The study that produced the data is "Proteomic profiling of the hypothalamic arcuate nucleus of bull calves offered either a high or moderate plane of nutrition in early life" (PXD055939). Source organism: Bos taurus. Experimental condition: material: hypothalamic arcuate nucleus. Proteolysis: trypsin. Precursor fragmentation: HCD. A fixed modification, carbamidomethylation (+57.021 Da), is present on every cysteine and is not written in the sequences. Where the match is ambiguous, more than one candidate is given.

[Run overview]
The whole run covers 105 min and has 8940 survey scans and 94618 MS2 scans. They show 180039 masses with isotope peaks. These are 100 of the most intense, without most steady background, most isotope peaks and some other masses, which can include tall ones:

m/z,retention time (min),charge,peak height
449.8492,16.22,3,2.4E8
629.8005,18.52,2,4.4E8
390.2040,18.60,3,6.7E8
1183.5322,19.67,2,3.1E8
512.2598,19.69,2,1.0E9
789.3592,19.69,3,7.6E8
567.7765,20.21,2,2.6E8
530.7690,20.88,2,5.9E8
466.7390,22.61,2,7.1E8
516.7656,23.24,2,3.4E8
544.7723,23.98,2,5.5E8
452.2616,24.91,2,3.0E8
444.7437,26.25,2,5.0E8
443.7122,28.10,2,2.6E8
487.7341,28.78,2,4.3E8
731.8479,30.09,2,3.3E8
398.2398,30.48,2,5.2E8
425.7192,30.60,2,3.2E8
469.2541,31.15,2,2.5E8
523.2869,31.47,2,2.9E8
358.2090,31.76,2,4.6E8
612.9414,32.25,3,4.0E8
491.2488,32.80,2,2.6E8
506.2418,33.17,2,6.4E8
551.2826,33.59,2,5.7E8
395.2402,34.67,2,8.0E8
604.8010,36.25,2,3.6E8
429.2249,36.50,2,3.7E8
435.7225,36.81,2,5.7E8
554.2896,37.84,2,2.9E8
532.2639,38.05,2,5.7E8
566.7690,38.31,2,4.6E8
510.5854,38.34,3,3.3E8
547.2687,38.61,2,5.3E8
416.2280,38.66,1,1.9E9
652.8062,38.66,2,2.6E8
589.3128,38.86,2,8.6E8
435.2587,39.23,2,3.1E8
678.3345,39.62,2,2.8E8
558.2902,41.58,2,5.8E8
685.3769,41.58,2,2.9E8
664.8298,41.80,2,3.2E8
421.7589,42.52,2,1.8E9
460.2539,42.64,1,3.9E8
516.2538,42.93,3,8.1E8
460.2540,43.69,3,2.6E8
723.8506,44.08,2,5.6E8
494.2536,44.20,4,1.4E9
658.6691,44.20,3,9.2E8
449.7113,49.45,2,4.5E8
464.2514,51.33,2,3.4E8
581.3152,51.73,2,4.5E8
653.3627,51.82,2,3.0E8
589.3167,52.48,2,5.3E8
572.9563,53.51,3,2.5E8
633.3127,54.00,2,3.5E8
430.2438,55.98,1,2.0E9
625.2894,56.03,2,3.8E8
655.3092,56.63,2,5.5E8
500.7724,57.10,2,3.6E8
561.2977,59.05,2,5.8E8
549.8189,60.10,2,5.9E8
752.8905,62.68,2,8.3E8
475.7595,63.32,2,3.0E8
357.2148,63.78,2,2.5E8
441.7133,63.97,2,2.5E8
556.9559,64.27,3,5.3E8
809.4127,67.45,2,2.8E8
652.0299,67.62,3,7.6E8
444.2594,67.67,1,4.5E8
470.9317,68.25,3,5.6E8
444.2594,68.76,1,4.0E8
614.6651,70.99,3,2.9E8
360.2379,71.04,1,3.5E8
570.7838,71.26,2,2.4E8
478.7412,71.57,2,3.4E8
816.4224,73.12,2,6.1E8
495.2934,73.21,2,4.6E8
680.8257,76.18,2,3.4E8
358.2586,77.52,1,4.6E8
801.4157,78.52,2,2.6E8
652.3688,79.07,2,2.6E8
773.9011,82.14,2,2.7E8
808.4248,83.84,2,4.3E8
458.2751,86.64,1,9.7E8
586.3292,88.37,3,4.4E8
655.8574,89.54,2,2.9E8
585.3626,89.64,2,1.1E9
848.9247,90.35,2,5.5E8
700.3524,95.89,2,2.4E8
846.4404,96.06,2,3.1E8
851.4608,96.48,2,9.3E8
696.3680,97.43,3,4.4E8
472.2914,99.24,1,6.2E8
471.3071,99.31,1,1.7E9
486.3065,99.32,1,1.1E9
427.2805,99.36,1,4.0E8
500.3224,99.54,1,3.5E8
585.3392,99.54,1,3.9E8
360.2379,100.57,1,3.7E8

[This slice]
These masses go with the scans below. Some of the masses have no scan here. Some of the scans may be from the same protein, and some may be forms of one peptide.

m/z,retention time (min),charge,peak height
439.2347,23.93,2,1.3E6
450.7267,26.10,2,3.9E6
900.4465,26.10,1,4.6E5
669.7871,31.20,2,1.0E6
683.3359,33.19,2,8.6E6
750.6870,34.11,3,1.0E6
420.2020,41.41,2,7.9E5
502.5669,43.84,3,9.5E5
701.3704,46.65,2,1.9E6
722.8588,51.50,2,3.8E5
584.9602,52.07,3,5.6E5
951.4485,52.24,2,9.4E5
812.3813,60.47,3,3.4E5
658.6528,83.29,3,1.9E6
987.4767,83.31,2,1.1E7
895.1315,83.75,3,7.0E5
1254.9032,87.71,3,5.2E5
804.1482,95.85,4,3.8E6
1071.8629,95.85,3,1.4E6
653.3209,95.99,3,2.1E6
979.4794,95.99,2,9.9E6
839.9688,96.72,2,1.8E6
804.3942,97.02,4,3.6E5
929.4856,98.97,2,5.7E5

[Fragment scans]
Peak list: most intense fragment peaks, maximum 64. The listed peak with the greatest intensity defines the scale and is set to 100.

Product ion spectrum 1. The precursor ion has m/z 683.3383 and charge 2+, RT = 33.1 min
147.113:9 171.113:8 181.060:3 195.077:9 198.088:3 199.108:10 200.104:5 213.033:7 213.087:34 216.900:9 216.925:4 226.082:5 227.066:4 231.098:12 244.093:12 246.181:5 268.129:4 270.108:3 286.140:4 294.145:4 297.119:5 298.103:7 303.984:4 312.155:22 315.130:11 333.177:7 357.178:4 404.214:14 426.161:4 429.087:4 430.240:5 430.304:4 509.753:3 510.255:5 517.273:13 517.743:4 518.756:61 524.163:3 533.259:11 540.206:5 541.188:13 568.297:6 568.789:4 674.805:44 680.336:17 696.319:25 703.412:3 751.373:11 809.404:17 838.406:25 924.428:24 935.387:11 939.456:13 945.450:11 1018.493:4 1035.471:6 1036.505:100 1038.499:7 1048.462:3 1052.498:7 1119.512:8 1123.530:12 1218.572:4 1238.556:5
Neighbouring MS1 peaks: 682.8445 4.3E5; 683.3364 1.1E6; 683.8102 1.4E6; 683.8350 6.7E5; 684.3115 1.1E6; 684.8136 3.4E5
Likeliest peptide: ETVPTSAYSSPAR [confident, 99%]
Protein: Heat shock 70 kDa protein 12A (HSPA12A, A0A3Q1M166)
Peaks accounted for:
430.240 y_4
517.273 y_5 +S
680.336 y_6 +Y
751.373 y_7 +A
838.406 y_8 +S
939.456 y_9 +T
1036.505 y_10 +P
518.756 y_10++
231.098 b_2 +ET
1018.493 y_10-H2O
509.753 y_10-H2O++
213.087 b_2-H2O
312.155 b_3-H2O
510.255 b_5-H2O
171.113 int(PT-CO)
199.108 int(PT)
268.129 int(PTS-H2O)
286.140 int(PTS)
357.178 int(PTSA)

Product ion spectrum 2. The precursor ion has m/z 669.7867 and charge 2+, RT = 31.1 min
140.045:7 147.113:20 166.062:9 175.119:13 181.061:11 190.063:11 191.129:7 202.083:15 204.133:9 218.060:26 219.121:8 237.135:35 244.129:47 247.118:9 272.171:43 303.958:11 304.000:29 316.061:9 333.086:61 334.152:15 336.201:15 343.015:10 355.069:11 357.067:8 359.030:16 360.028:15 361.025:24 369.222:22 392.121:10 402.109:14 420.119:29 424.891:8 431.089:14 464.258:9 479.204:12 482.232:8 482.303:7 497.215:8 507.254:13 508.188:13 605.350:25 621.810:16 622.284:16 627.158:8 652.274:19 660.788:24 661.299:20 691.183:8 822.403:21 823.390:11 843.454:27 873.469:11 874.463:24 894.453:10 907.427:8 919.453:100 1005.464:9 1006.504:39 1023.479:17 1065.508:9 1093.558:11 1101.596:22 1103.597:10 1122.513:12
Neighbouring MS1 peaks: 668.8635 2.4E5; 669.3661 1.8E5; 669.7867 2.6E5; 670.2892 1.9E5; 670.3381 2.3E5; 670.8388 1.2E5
Likeliest peptide: CGDSPSIDCTVK [confident, 99%]
Protein: Elongator complex protein 1 (ELP1, E1BBQ3)
Peaks accounted for:
147.113 y_1 +K
622.284 y_5
822.403 y_7 +SI
919.453 y_8 +P
218.060 b_2 +CG
333.086 b_3 +D
420.119 b_4 +S
402.109 b_4-H2O
190.063 a_2
392.121 a_4
660.788 precursor-H2O++

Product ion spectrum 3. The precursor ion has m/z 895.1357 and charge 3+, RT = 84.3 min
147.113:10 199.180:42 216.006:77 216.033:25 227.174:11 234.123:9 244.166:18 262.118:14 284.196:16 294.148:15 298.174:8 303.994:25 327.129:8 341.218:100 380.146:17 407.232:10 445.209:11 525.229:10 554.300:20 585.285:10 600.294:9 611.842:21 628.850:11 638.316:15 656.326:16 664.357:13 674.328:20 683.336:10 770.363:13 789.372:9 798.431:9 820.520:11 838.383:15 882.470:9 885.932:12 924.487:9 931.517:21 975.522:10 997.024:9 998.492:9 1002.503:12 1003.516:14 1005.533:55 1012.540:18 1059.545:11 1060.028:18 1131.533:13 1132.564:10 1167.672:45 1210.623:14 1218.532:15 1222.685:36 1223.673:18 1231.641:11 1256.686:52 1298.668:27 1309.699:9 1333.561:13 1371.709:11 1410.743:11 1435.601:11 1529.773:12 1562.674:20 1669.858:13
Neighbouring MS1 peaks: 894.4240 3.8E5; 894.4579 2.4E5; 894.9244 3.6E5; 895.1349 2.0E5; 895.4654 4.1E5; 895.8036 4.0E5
Likeliest peptide: AASTTELPPEYLTSPLSQQSQLPPK [probable, 90%]
Protein: Hepatocyte growth factor-regulated tyrosine kinase substrate (HGS, Q0V8S0)
Peaks accounted for:
147.113 y_1 +K
244.166 y_2 +P
341.218 y_3 +P
1012.540 y_9
1222.685 y_11 +PL
611.842 y_11++
1309.699 y_12 +S
1410.743 y_13 +T
1005.533 y_18++
674.328 b_7
1669.858 y_15-NH3
997.024 y_18-NH3++
656.326 b_7-H2O
298.174 int(SPL)

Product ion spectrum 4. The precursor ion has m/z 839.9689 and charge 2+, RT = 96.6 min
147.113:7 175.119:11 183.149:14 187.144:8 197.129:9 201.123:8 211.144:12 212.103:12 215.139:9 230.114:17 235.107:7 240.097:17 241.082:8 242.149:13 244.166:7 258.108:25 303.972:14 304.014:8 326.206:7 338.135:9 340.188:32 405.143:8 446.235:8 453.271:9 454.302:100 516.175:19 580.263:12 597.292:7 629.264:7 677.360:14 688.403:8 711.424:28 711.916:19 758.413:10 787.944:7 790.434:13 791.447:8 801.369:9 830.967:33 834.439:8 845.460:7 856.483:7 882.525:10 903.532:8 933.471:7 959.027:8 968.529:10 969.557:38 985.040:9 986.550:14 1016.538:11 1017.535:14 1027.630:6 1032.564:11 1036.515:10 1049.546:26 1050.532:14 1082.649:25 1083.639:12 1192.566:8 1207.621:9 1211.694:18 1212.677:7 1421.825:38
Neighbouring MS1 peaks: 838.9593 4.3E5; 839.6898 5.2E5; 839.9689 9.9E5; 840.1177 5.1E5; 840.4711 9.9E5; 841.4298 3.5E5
Likeliest peptide: QEPLELSSDLLPPIK [confident, 99%]
Protein: Aquaporin-4 (AQP4, A0AAA9TPU8)
Peaks accounted for:
147.113 y_1 +K
454.302 y_4 +PPI
882.525 y_8
969.557 y_9 +S
1082.649 y_10 +L
1211.694 y_11 +E
1421.825 y_13 +PL
711.424 y_13++
258.108 b_2 +QE
597.292 b_5 +PLE
240.097 b_2-H2O
241.082 b_2-NH3
338.135 b_3-NH3
580.263 b_5-NH3
1207.621 b_11-H2O
230.114 a_2
830.967 precursor-H2O++
183.149 int(PL-CO)
201.123 int(LS)
211.144 int(PL)
340.188 int(EPL)
453.271 int(PLEL)

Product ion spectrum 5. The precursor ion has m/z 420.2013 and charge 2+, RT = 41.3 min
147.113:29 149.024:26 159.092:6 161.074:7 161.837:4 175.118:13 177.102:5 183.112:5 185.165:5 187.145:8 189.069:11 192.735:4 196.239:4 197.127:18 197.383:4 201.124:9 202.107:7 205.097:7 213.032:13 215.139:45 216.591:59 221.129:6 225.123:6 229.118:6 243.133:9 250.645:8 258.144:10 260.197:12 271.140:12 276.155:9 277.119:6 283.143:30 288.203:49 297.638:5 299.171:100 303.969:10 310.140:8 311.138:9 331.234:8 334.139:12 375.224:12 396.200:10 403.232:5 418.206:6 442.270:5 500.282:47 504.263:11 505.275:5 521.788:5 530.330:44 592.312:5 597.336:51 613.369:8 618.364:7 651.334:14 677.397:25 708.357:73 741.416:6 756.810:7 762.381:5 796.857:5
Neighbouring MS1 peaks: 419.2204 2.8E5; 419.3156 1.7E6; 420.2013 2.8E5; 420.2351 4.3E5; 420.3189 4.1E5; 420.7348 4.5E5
Likeliest peptide: MGFEVEK [confident, 99%]
Protein: Ataxin-10 (ATXN10, Q2TBW0)
Peaks accounted for:
147.113 y_1 +K
276.155 y_2 +E
375.224 y_3 +V
504.263 y_4 +E
651.334 y_5 +F
708.357 y_6 +G
189.069 b_2 +MG
258.144 y_2-H2O
161.074 a_2

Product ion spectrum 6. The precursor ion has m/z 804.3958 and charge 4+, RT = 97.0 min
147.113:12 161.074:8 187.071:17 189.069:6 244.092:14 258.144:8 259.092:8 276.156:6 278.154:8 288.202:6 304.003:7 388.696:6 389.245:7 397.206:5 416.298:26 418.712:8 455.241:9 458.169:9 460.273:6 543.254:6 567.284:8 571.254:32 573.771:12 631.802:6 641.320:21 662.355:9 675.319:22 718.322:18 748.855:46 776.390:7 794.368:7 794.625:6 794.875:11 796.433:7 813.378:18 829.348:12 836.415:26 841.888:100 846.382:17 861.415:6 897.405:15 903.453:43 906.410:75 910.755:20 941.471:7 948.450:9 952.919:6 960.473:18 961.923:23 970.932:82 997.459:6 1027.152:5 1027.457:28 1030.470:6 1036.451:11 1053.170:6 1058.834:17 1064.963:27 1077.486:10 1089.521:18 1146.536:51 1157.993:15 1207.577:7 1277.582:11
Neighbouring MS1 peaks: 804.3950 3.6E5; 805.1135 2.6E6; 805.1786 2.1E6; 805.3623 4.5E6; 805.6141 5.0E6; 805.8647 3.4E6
Likeliest peptide: DCFIVYQ(deam)GHHGDVGAPIADVILPGAAYTEK [possible, 45%]; alternatively something else [possible, 55%]
Protein: NADH-ubiquinone oxidoreductase 75 kDa subunit, mitochondrial (NDUFS1, P15690), if the peptide is right
Peaks accounted for:
147.113 y_1 +K
276.156 y_2 +E
836.415 y_8
418.712 y_8++
829.348 b_15++
1027.457 b_19++
718.322 b_20+++ +V
258.144 y_2-H2O

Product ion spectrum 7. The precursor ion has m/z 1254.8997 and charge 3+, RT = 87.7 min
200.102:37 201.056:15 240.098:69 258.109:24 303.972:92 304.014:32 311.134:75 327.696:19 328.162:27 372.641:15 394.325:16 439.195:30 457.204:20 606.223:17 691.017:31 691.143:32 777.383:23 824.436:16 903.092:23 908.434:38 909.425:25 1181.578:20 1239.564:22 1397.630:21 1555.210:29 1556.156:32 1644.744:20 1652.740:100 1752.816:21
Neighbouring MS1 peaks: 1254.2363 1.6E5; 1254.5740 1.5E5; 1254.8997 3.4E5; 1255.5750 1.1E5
Likeliest peptide: EQAQPVSLDDEAPHGPESDLFSETSSVMSGSNLSGR as its M+2 isotope [possible, 60%]; alternatively something else [possible, 40%]
Protein: Elongator complex protein 1 (ELP1, E1BBQ3), if the peptide is right
Peaks accounted for:
777.383 y_8
908.434 y_9 +M
1239.564 y_24++
1652.740 y_32++
258.109 b_2 +EQ
457.204 b_4 +AQ
240.098 b_2-H2O
311.134 b_3-H2O
439.195 b_4-H2O
1556.156 b_30-NH3++
200.102 int(QA)
328.162 int(QAQ)

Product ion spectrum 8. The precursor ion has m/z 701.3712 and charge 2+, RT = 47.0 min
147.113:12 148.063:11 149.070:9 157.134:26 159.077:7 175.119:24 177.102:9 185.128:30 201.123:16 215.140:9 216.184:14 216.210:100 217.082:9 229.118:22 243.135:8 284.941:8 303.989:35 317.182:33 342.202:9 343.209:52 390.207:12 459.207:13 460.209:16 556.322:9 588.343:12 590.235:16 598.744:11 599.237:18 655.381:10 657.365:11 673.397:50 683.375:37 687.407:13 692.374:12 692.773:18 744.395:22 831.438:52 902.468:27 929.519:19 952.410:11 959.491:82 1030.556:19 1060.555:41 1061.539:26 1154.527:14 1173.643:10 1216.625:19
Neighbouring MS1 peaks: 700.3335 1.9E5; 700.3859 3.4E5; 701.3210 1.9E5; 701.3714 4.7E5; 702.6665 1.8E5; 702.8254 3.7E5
Likeliest peptide: LDLTGASSTNVPAR [confident, 99%]
Protein: Heat shock 70 kDa protein 12A (HSPA12A, A0A3Q1M166)
Peaks accounted for:
175.119 y_1 +R
343.209 y_3 +PA
556.322 y_5 +NV
657.365 y_6 +T
744.395 y_7 +S
831.438 y_8 +S
902.468 y_9 +A
959.491 y_10 +G
1060.555 y_11 +T
1173.643 y_12 +L
229.118 b_2 +LD
342.202 b_3 +L
201.123 a_2
692.374 precursor-H2O++

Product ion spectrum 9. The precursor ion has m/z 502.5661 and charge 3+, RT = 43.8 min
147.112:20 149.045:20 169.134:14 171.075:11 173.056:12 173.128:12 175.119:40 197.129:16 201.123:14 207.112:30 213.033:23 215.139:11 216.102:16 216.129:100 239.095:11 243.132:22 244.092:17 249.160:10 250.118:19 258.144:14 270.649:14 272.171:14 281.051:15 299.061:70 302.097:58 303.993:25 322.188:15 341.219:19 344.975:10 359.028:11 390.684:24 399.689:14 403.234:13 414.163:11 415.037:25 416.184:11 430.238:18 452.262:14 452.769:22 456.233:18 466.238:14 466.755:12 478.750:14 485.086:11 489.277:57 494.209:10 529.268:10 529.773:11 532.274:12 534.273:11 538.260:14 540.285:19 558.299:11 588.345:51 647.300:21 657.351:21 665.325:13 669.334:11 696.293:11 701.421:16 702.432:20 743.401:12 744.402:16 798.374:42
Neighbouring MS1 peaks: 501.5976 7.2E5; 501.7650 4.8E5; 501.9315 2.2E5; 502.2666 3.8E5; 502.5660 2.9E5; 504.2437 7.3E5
Likeliest peptide: ESTNYIEEHIDR [confident, 99%]
Protein: Vacuolar protein sorting-associated protein 33B (VPS33B, Q2HJ18)
Peaks accounted for:
175.119 y_1 +R
403.234 y_3 +ID
540.285 y_4 +H
270.649 y_4++
669.334 y_5 +E
798.374 y_6 +E
399.689 y_6++
456.233 y_7++ +I
390.684 y_6-H2O++
414.163 b_4-H2O

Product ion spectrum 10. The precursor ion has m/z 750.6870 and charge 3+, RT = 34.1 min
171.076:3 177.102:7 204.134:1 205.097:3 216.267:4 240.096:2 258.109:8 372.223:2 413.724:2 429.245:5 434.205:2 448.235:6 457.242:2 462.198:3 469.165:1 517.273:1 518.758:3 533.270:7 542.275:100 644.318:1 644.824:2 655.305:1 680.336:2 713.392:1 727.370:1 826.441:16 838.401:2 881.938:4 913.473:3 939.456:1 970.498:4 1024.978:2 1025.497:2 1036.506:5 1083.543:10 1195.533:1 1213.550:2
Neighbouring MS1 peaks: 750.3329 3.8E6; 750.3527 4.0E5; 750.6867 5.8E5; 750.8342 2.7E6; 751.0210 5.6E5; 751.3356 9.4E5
Likeliest peptide: EAGGGDPGSRETVPTSAYSSPAR as its M+1 isotope [probable, 90%]
Protein: Heat shock 70 kDa protein 12A (HSPA12A, A0A3Q1M166)
Peaks accounted for:
517.273 y_5
680.336 y_6 +Y
838.401 y_8 +SA
939.456 y_9 +T
1036.506 y_10 +P
518.758 y_10++
881.938 y_17++
1024.978 y_21++
258.109 b_3 +EAG
1213.550 b_13
240.096 b_3-H2O
469.165 b_6-H2O
1195.533 b_13-H2O

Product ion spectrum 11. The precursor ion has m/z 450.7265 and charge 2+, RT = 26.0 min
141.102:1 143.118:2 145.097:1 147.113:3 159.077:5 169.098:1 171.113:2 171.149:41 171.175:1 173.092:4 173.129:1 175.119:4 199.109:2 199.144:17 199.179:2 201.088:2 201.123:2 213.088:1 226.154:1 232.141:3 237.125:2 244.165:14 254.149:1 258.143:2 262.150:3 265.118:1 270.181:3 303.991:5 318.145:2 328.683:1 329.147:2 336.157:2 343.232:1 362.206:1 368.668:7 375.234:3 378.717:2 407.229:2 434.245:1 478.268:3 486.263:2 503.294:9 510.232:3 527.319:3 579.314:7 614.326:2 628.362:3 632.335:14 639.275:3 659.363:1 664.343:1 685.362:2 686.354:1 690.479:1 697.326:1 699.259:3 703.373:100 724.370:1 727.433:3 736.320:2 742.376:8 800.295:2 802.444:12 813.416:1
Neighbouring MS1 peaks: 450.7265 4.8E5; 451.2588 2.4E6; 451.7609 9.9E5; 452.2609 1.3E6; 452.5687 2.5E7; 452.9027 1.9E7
Likeliest peptide: SAYTAYPK [probable, 90%]
Protein: Hepatocyte growth factor-regulated tyrosine kinase substrate (HGS, Q0V8S0)
Peaks accounted for:
147.113 y_1 +K
244.165 y_2 +P
407.229 y_3 +Y
478.268 y_4 +A
579.314 y_5 +T
742.376 y_6 +Y
813.416 y_7 +A
159.077 b_2 +SA
226.154 y_2-H2O
724.370 y_6-H2O
639.275 b_6-H2O
Probable co-eluting peptide: VVAEQLSR (2+), giving y_1 175.119, b_2 199.144, y_2 262.150, b_3 270.181, y_3 375.234, y_4 503.294, y_5 632.335, y_6 703.373, y_7 802.444

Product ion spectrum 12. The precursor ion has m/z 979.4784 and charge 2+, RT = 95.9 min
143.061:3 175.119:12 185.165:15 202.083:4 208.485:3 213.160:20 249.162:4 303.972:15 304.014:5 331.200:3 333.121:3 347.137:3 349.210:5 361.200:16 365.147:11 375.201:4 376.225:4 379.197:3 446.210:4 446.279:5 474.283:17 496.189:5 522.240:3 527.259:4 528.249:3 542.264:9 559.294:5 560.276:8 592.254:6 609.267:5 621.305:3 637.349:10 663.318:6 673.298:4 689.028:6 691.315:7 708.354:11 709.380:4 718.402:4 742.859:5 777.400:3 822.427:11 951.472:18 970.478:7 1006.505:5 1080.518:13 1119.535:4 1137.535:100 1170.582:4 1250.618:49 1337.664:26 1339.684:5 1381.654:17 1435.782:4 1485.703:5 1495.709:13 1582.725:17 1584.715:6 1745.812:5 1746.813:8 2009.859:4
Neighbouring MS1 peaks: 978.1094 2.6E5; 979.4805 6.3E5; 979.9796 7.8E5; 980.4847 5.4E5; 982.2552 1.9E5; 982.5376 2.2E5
Likeliest peptide: VLYSNMLGEENAYLWR [confident, 99%]
Protein: Solute carrier family 25 member 3 (SLC25A3, P12234)
Peaks accounted for:
175.119 y_1 +R
361.200 y_2 +W
474.283 y_3 +L
637.349 y_4 +Y
822.427 y_6 +NA
951.472 y_7 +E
1080.518 y_8 +E
1137.535 y_9 +G
1250.618 y_10 +L
1381.654 y_11 +M
1495.709 y_12 +N
1582.725 y_13 +S
1745.812 y_14 +Y
213.160 b_2 +VL
376.225 b_3 +Y
1119.535 y_9-H2O
559.294 b_5-H2O
560.276 b_5-NH3
691.315 b_6-NH3
185.165 a_2
970.478 precursor-H2O++
202.083 int(SN)
333.121 int(SNM)
347.137 int(YSN-H2O)
365.147 int(YSN)
446.210 int(SNML)
496.189 int(YSNM)
1746.813 y_14 iso1

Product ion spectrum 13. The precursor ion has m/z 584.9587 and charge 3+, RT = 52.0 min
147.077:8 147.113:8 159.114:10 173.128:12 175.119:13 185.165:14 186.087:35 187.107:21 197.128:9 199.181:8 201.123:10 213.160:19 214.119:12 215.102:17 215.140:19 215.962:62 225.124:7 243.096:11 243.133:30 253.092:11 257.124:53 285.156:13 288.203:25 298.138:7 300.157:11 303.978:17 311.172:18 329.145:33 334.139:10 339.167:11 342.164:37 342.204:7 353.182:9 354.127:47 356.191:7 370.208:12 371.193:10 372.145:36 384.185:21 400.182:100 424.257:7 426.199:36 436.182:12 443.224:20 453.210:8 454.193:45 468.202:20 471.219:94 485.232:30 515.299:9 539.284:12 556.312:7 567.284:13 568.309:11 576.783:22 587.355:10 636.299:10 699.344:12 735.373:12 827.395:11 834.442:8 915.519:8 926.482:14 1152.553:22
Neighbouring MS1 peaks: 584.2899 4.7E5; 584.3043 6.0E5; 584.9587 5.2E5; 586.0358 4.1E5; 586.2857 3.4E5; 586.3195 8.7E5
Likeliest peptide: VSVDSLPEVSTEEHPK [probable, 85%]; alternatively something else [unlikely, 15%]
Protein: MAP7 domain containing 3 (A0AAA9RTL1)
Peaks accounted for:
147.113 y_1 +K
827.395 y_7
1152.553 y_10 +PEV
576.783 y_10++
187.107 b_2 +VS
926.482 b_9
159.114 a_2

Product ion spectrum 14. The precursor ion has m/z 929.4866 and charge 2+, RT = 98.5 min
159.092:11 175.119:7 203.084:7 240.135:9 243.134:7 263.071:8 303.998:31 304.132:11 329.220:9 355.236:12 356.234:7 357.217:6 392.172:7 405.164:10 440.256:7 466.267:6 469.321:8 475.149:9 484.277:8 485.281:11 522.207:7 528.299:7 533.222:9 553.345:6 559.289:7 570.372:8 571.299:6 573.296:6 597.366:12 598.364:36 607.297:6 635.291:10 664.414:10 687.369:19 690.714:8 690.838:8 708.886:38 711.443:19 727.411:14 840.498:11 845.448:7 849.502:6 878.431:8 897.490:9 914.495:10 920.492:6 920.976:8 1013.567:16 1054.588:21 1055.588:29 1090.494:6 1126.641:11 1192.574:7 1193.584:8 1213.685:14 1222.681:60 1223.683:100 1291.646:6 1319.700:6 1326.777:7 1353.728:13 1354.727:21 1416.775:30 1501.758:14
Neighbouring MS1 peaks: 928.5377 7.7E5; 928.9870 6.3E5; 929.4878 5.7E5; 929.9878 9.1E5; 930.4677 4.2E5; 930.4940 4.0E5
Likeliest peptide: LSGVM(ox)MPAPIQDLEALR as its M+1 isotope [likely, 80%]; alternatively something else [unlikely, 20%]
Protein: Ataxin-10 (ATXN10, Q2TBW0), if the peptide is right
Peaks accounted for:
175.119 y_1 +R
1054.588 y_9
1222.681 y_11 +PA
1353.728 y_12 +M
357.217 b_4
635.291 b_6 +M(ox)M
240.135 b_3-H2O
329.220 a_4
607.297 a_6
1055.588 y_9 iso1
1223.683 y_11 iso1
1354.727 y_12 iso1

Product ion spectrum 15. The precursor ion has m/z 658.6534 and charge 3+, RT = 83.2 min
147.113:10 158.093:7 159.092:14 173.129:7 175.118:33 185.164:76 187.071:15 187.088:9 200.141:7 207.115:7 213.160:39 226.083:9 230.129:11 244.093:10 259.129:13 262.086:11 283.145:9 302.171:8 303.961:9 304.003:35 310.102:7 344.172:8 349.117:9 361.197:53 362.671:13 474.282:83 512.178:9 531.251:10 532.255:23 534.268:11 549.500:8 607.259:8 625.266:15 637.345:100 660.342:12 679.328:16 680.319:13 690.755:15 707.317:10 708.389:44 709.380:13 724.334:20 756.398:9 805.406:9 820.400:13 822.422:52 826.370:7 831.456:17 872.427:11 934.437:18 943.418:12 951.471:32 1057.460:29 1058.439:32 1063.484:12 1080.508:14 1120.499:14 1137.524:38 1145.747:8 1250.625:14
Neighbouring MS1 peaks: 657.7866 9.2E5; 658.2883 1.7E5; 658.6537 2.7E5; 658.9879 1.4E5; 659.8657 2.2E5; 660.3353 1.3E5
Compared with scan 12, the neutral mass is about 16.00 Da heavier. Recurring here: scan 12's y_2, y_3, y_4, y_6, y_7, y_8, y_9 and y_10.
Likeliest peptide: VLYSNM(ox)LGEENAYLWR [confident, 99%]
Protein: Solute carrier family 25 member 3 (SLC25A3, P12234)
Peaks accounted for:
175.118 y_1 +R
361.197 y_2 +W
474.282 y_3 +L
637.345 y_4 +Y
708.389 y_5 +A
822.422 y_6 +N
951.471 y_7 +E
1080.508 y_8 +E
1137.524 y_9 +G
1250.625 y_10 +L
213.160 b_2 +VL
724.334 b_6
158.093 y_1-NH3
344.172 y_2-NH3
805.406 y_6-NH3
934.437 y_7-NH3
1063.484 y_8-NH3
532.255 y_8-NH3++
1120.499 y_9-NH3
707.317 b_6-NH3
820.400 b_7-NH3
185.164 a_2
187.071 int(GE)
226.083 int(EN-H2O)
244.093 int(EN)
262.086 int(NM(ox))
349.117 int(SNM(ox))
512.178 int(YSNM(ox))
534.268 int(AYLW)
159.092 W immonium

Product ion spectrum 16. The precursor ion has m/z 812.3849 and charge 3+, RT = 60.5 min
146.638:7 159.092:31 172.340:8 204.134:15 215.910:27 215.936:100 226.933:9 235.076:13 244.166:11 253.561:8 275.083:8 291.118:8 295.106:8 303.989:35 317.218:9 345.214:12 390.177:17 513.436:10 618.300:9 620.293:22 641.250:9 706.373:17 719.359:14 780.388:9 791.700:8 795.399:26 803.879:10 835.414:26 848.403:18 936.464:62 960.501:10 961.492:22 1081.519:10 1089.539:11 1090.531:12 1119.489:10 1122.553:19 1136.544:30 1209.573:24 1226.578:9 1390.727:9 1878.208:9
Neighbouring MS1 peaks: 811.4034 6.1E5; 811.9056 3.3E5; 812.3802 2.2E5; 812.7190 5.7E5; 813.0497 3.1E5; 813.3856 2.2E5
Likeliest peptide: ESQSHLLTDSQSWTENSTSLGK [probable, 90%]
Protein: Palmitoyltransferase (ZDHHC2, G3MXF3)
Peaks accounted for:
204.134 y_2 +GK
317.218 y_3 +L
706.373 y_7
835.414 y_8 +E
936.464 y_9 +T
1122.553 y_10 +W
1209.573 y_11 +S
795.399 b_7
159.092 W immonium

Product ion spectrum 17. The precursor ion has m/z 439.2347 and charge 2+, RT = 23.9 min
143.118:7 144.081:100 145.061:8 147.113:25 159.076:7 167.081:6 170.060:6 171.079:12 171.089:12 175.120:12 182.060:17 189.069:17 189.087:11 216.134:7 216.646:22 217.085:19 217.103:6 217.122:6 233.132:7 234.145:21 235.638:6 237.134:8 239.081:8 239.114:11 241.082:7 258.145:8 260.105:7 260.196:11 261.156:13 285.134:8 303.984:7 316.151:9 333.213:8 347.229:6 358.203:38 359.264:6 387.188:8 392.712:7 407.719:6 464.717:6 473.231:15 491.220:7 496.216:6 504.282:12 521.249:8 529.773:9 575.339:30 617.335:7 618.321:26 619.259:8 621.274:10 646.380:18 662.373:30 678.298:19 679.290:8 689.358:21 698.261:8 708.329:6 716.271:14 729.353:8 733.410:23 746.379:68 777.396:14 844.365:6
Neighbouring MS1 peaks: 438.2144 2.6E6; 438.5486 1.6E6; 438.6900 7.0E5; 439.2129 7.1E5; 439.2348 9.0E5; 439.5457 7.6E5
Likeliest peptide: GSSASEVLK [confident, 99%]
Protein: Solute carrier family 25 member 3 (SLC25A3, P12234)
Peaks accounted for:
147.113 y_1 +K
260.196 y_2 +L
359.264 y_3 +V
575.339 y_5 +SE
646.380 y_6 +A
733.410 y_7 +S
145.061 b_2 +GS
358.203 y_7-H2O++

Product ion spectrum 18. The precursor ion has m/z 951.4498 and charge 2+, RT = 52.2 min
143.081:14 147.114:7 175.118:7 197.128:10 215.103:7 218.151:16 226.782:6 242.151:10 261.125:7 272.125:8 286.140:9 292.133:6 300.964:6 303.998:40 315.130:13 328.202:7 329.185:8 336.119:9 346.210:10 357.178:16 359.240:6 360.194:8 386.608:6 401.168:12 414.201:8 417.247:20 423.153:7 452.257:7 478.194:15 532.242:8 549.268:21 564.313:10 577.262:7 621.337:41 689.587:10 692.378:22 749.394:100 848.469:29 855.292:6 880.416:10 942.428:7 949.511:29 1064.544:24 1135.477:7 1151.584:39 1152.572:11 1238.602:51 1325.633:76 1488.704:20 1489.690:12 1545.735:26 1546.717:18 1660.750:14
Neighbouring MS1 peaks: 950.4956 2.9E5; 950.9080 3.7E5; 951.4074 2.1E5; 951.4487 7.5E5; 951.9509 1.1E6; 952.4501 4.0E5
Likeliest peptide: AAVN(deam)GYSSSDTVGAGFAQAK [confident, 99%]
Protein: Heat shock 70 kDa protein 12A (HSPA12A, A0A3Q1M166)
Peaks accounted for:
147.114 y_1 +K
218.151 y_2 +A
346.210 y_3 +Q
417.247 y_4 +A
564.313 y_5 +F
621.337 y_6 +G
692.378 y_7 +A
749.394 y_8 +G
848.469 y_9 +V
949.511 y_10 +T
1064.544 y_11 +D
1151.584 y_12 +S
1238.602 y_13 +S
1325.633 y_14 +S
1488.704 y_15 +Y
1545.735 y_16 +G
1660.750 y_17 +N(deam)
880.416 y_18++ +V
143.081 b_2 +AA
242.151 b_3 +V
357.178 b_4 +N(deam)
414.201 b_5 +G
577.262 b_6 +Y
328.202 y_3-H2O
329.185 y_3-NH3
1135.477 b_12-H2O
549.268 a_6
942.428 precursor-H2O++
215.103 int(VN(deam))
272.125 int(VN(deam)G)
286.140 int(AVN(deam))
336.119 int(N(deam)GY)
423.153 int(N(deam)GYS)

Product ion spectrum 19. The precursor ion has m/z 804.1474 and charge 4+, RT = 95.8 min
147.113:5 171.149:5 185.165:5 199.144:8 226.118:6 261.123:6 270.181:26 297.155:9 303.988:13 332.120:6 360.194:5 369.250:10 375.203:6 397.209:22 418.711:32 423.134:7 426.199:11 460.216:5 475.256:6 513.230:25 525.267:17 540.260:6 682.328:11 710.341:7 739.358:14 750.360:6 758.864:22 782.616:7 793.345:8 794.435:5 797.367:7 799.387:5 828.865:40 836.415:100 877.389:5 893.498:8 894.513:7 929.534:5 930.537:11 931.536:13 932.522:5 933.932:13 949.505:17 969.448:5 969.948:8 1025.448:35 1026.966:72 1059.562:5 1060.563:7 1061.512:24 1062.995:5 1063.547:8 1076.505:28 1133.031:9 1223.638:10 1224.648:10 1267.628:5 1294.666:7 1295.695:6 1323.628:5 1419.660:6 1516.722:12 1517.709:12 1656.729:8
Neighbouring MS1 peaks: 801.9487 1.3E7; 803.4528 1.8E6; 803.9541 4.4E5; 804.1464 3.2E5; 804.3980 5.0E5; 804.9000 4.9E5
Likeliest peptide: DCFIVYQGHHGDVGAPIADVILPGAAYTEK [probable, 90%]
Protein: NADH-ubiquinone oxidoreductase 75 kDa subunit, mitochondrial (NDUFS1, P15690)
Peaks accounted for:
147.113 y_1 +K
540.260 y_4 +YTE
682.328 y_6 +AA
739.358 y_7 +G
836.415 y_8 +P
418.711 y_8++
949.505 y_9 +L
475.256 y_9++
423.134 b_3 +DCF
793.345 b_14++
1656.729 b_15 +A
828.865 b_15++
877.389 b_16++ +P
933.932 b_17++ +I
969.448 b_18++ +A
1026.966 b_19++ +D
1076.505 b_20++ +V
1133.031 b_21++ +I
297.155 y_5-H2O++
226.118 int(GAP)
397.209 int(PIAD)
460.216 int(PGAAY)
969.948 b_18++ iso1

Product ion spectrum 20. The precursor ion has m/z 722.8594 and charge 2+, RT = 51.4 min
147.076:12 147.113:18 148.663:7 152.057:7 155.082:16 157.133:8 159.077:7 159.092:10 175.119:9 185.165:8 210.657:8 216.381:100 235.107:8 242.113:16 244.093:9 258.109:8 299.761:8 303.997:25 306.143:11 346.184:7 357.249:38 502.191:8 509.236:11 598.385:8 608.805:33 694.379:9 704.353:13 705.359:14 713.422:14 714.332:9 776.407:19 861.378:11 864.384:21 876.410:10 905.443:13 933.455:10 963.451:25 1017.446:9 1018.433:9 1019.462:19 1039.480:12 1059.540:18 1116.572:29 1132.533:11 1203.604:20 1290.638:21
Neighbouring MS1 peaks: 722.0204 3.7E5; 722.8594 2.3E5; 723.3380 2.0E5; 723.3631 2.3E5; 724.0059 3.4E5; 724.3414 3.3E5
Likeliest peptide: GPSSGSCVDQLPIK [confident, 99%]
Protein: SYT11 protein (SYT11, A6H7H8)
Peaks accounted for:
147.113 y_1 +K
357.249 y_3 +PI
598.385 y_5 +QL
713.422 y_6 +D
1059.540 y_9 +SCV
1116.572 y_10 +G
1203.604 y_11 +S
1290.638 y_12 +S
155.082 b_2 +GP
242.113 b_3 +S

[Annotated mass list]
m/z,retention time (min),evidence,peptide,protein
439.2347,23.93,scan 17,GSSASEVLK,SLC25A3
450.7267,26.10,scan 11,SAYTAYPK,HGS
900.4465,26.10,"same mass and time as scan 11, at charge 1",SAYTAYPK,HGS
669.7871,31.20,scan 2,CGDSPSIDCTVK,ELP1
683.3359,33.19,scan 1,ETVPTSAYSSPAR,HSPA12A
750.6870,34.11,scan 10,EAGGGDPGSRETVPTSAYSSPAR as its M+1 isotope,HSPA12A
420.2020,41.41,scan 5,MGFEVEK,ATXN10
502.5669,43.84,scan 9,ESTNYIEEHIDR,VPS33B
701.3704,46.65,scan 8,LDLTGASSTNVPAR,HSPA12A
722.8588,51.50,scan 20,GPSSGSCVDQLPIK,SYT11
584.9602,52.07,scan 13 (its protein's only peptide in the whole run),VSVDSLPEVSTEEHPK,MAP7 domain containing 3 (A0AAA9RTL1) (rests on one peptide)
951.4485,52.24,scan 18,AAVN(deam)GYSSSDTVGAGFAQAK,HSPA12A
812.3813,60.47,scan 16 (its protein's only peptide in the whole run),ESQSHLLTDSQSWTENSTSLGK,ZDHHC2 (rests on one peptide)
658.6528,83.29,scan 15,VLYSNM(ox)LGEENAYLWR,SLC25A3
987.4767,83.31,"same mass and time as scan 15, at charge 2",VLYSNM(ox)LGEENAYLWR,SLC25A3
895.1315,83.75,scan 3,AASTTELPPEYLTSPLSQQSQLPPK,HGS
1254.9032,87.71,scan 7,EQAQPVSLDDEAPHGPESDLFSETSSVMSGSNLSGR as its M+2 isotope (uncertain),"ELP1, if the peptide is right"
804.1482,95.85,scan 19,DCFIVYQGHHGDVGAPIADVILPGAAYTEK,NDUFS1
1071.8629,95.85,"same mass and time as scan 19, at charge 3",DCFIVYQGHHGDVGAPIADVILPGAAYTEK,NDUFS1
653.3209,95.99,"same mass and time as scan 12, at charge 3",VLYSNMLGEENAYLWR,SLC25A3
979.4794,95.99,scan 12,VLYSNMLGEENAYLWR,SLC25A3
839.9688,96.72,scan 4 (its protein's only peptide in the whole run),QEPLELSSDLLPPIK,AQP4 (rests on one peptide)
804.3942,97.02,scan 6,DCFIVYQ(deam)GHHGDVGAPIADVILPGAAYTEK (only a guess),"NDUFS1, if the peptide is right"
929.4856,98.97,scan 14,LSGVM(ox)MPAPIQDLEALR as its M+1 isotope (uncertain),"ATXN10, if the peptide is right"

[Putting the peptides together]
- Scans 1, 8, 10 and 18: 4 peptides of Heat shock 70 kDa protein 12A (HSPA12A, A0A3Q1M166). These scans cover residues 5-27, 262-281 and 627-640 of its 676 residues.
- Scans 3 and 11: 2 peptides of Hepatocyte growth factor-regulated tyrosine kinase substrate (HGS, Q0V8S0). These scans cover residues 227-251 and 284-291 of its 777 residues.
- Scans 12, 15 and 17: 2 peptides of Solute carrier family 25 member 3 (SLC25A3, P12234). These scans cover residues 146-161 and 296-304 of its 362 residues.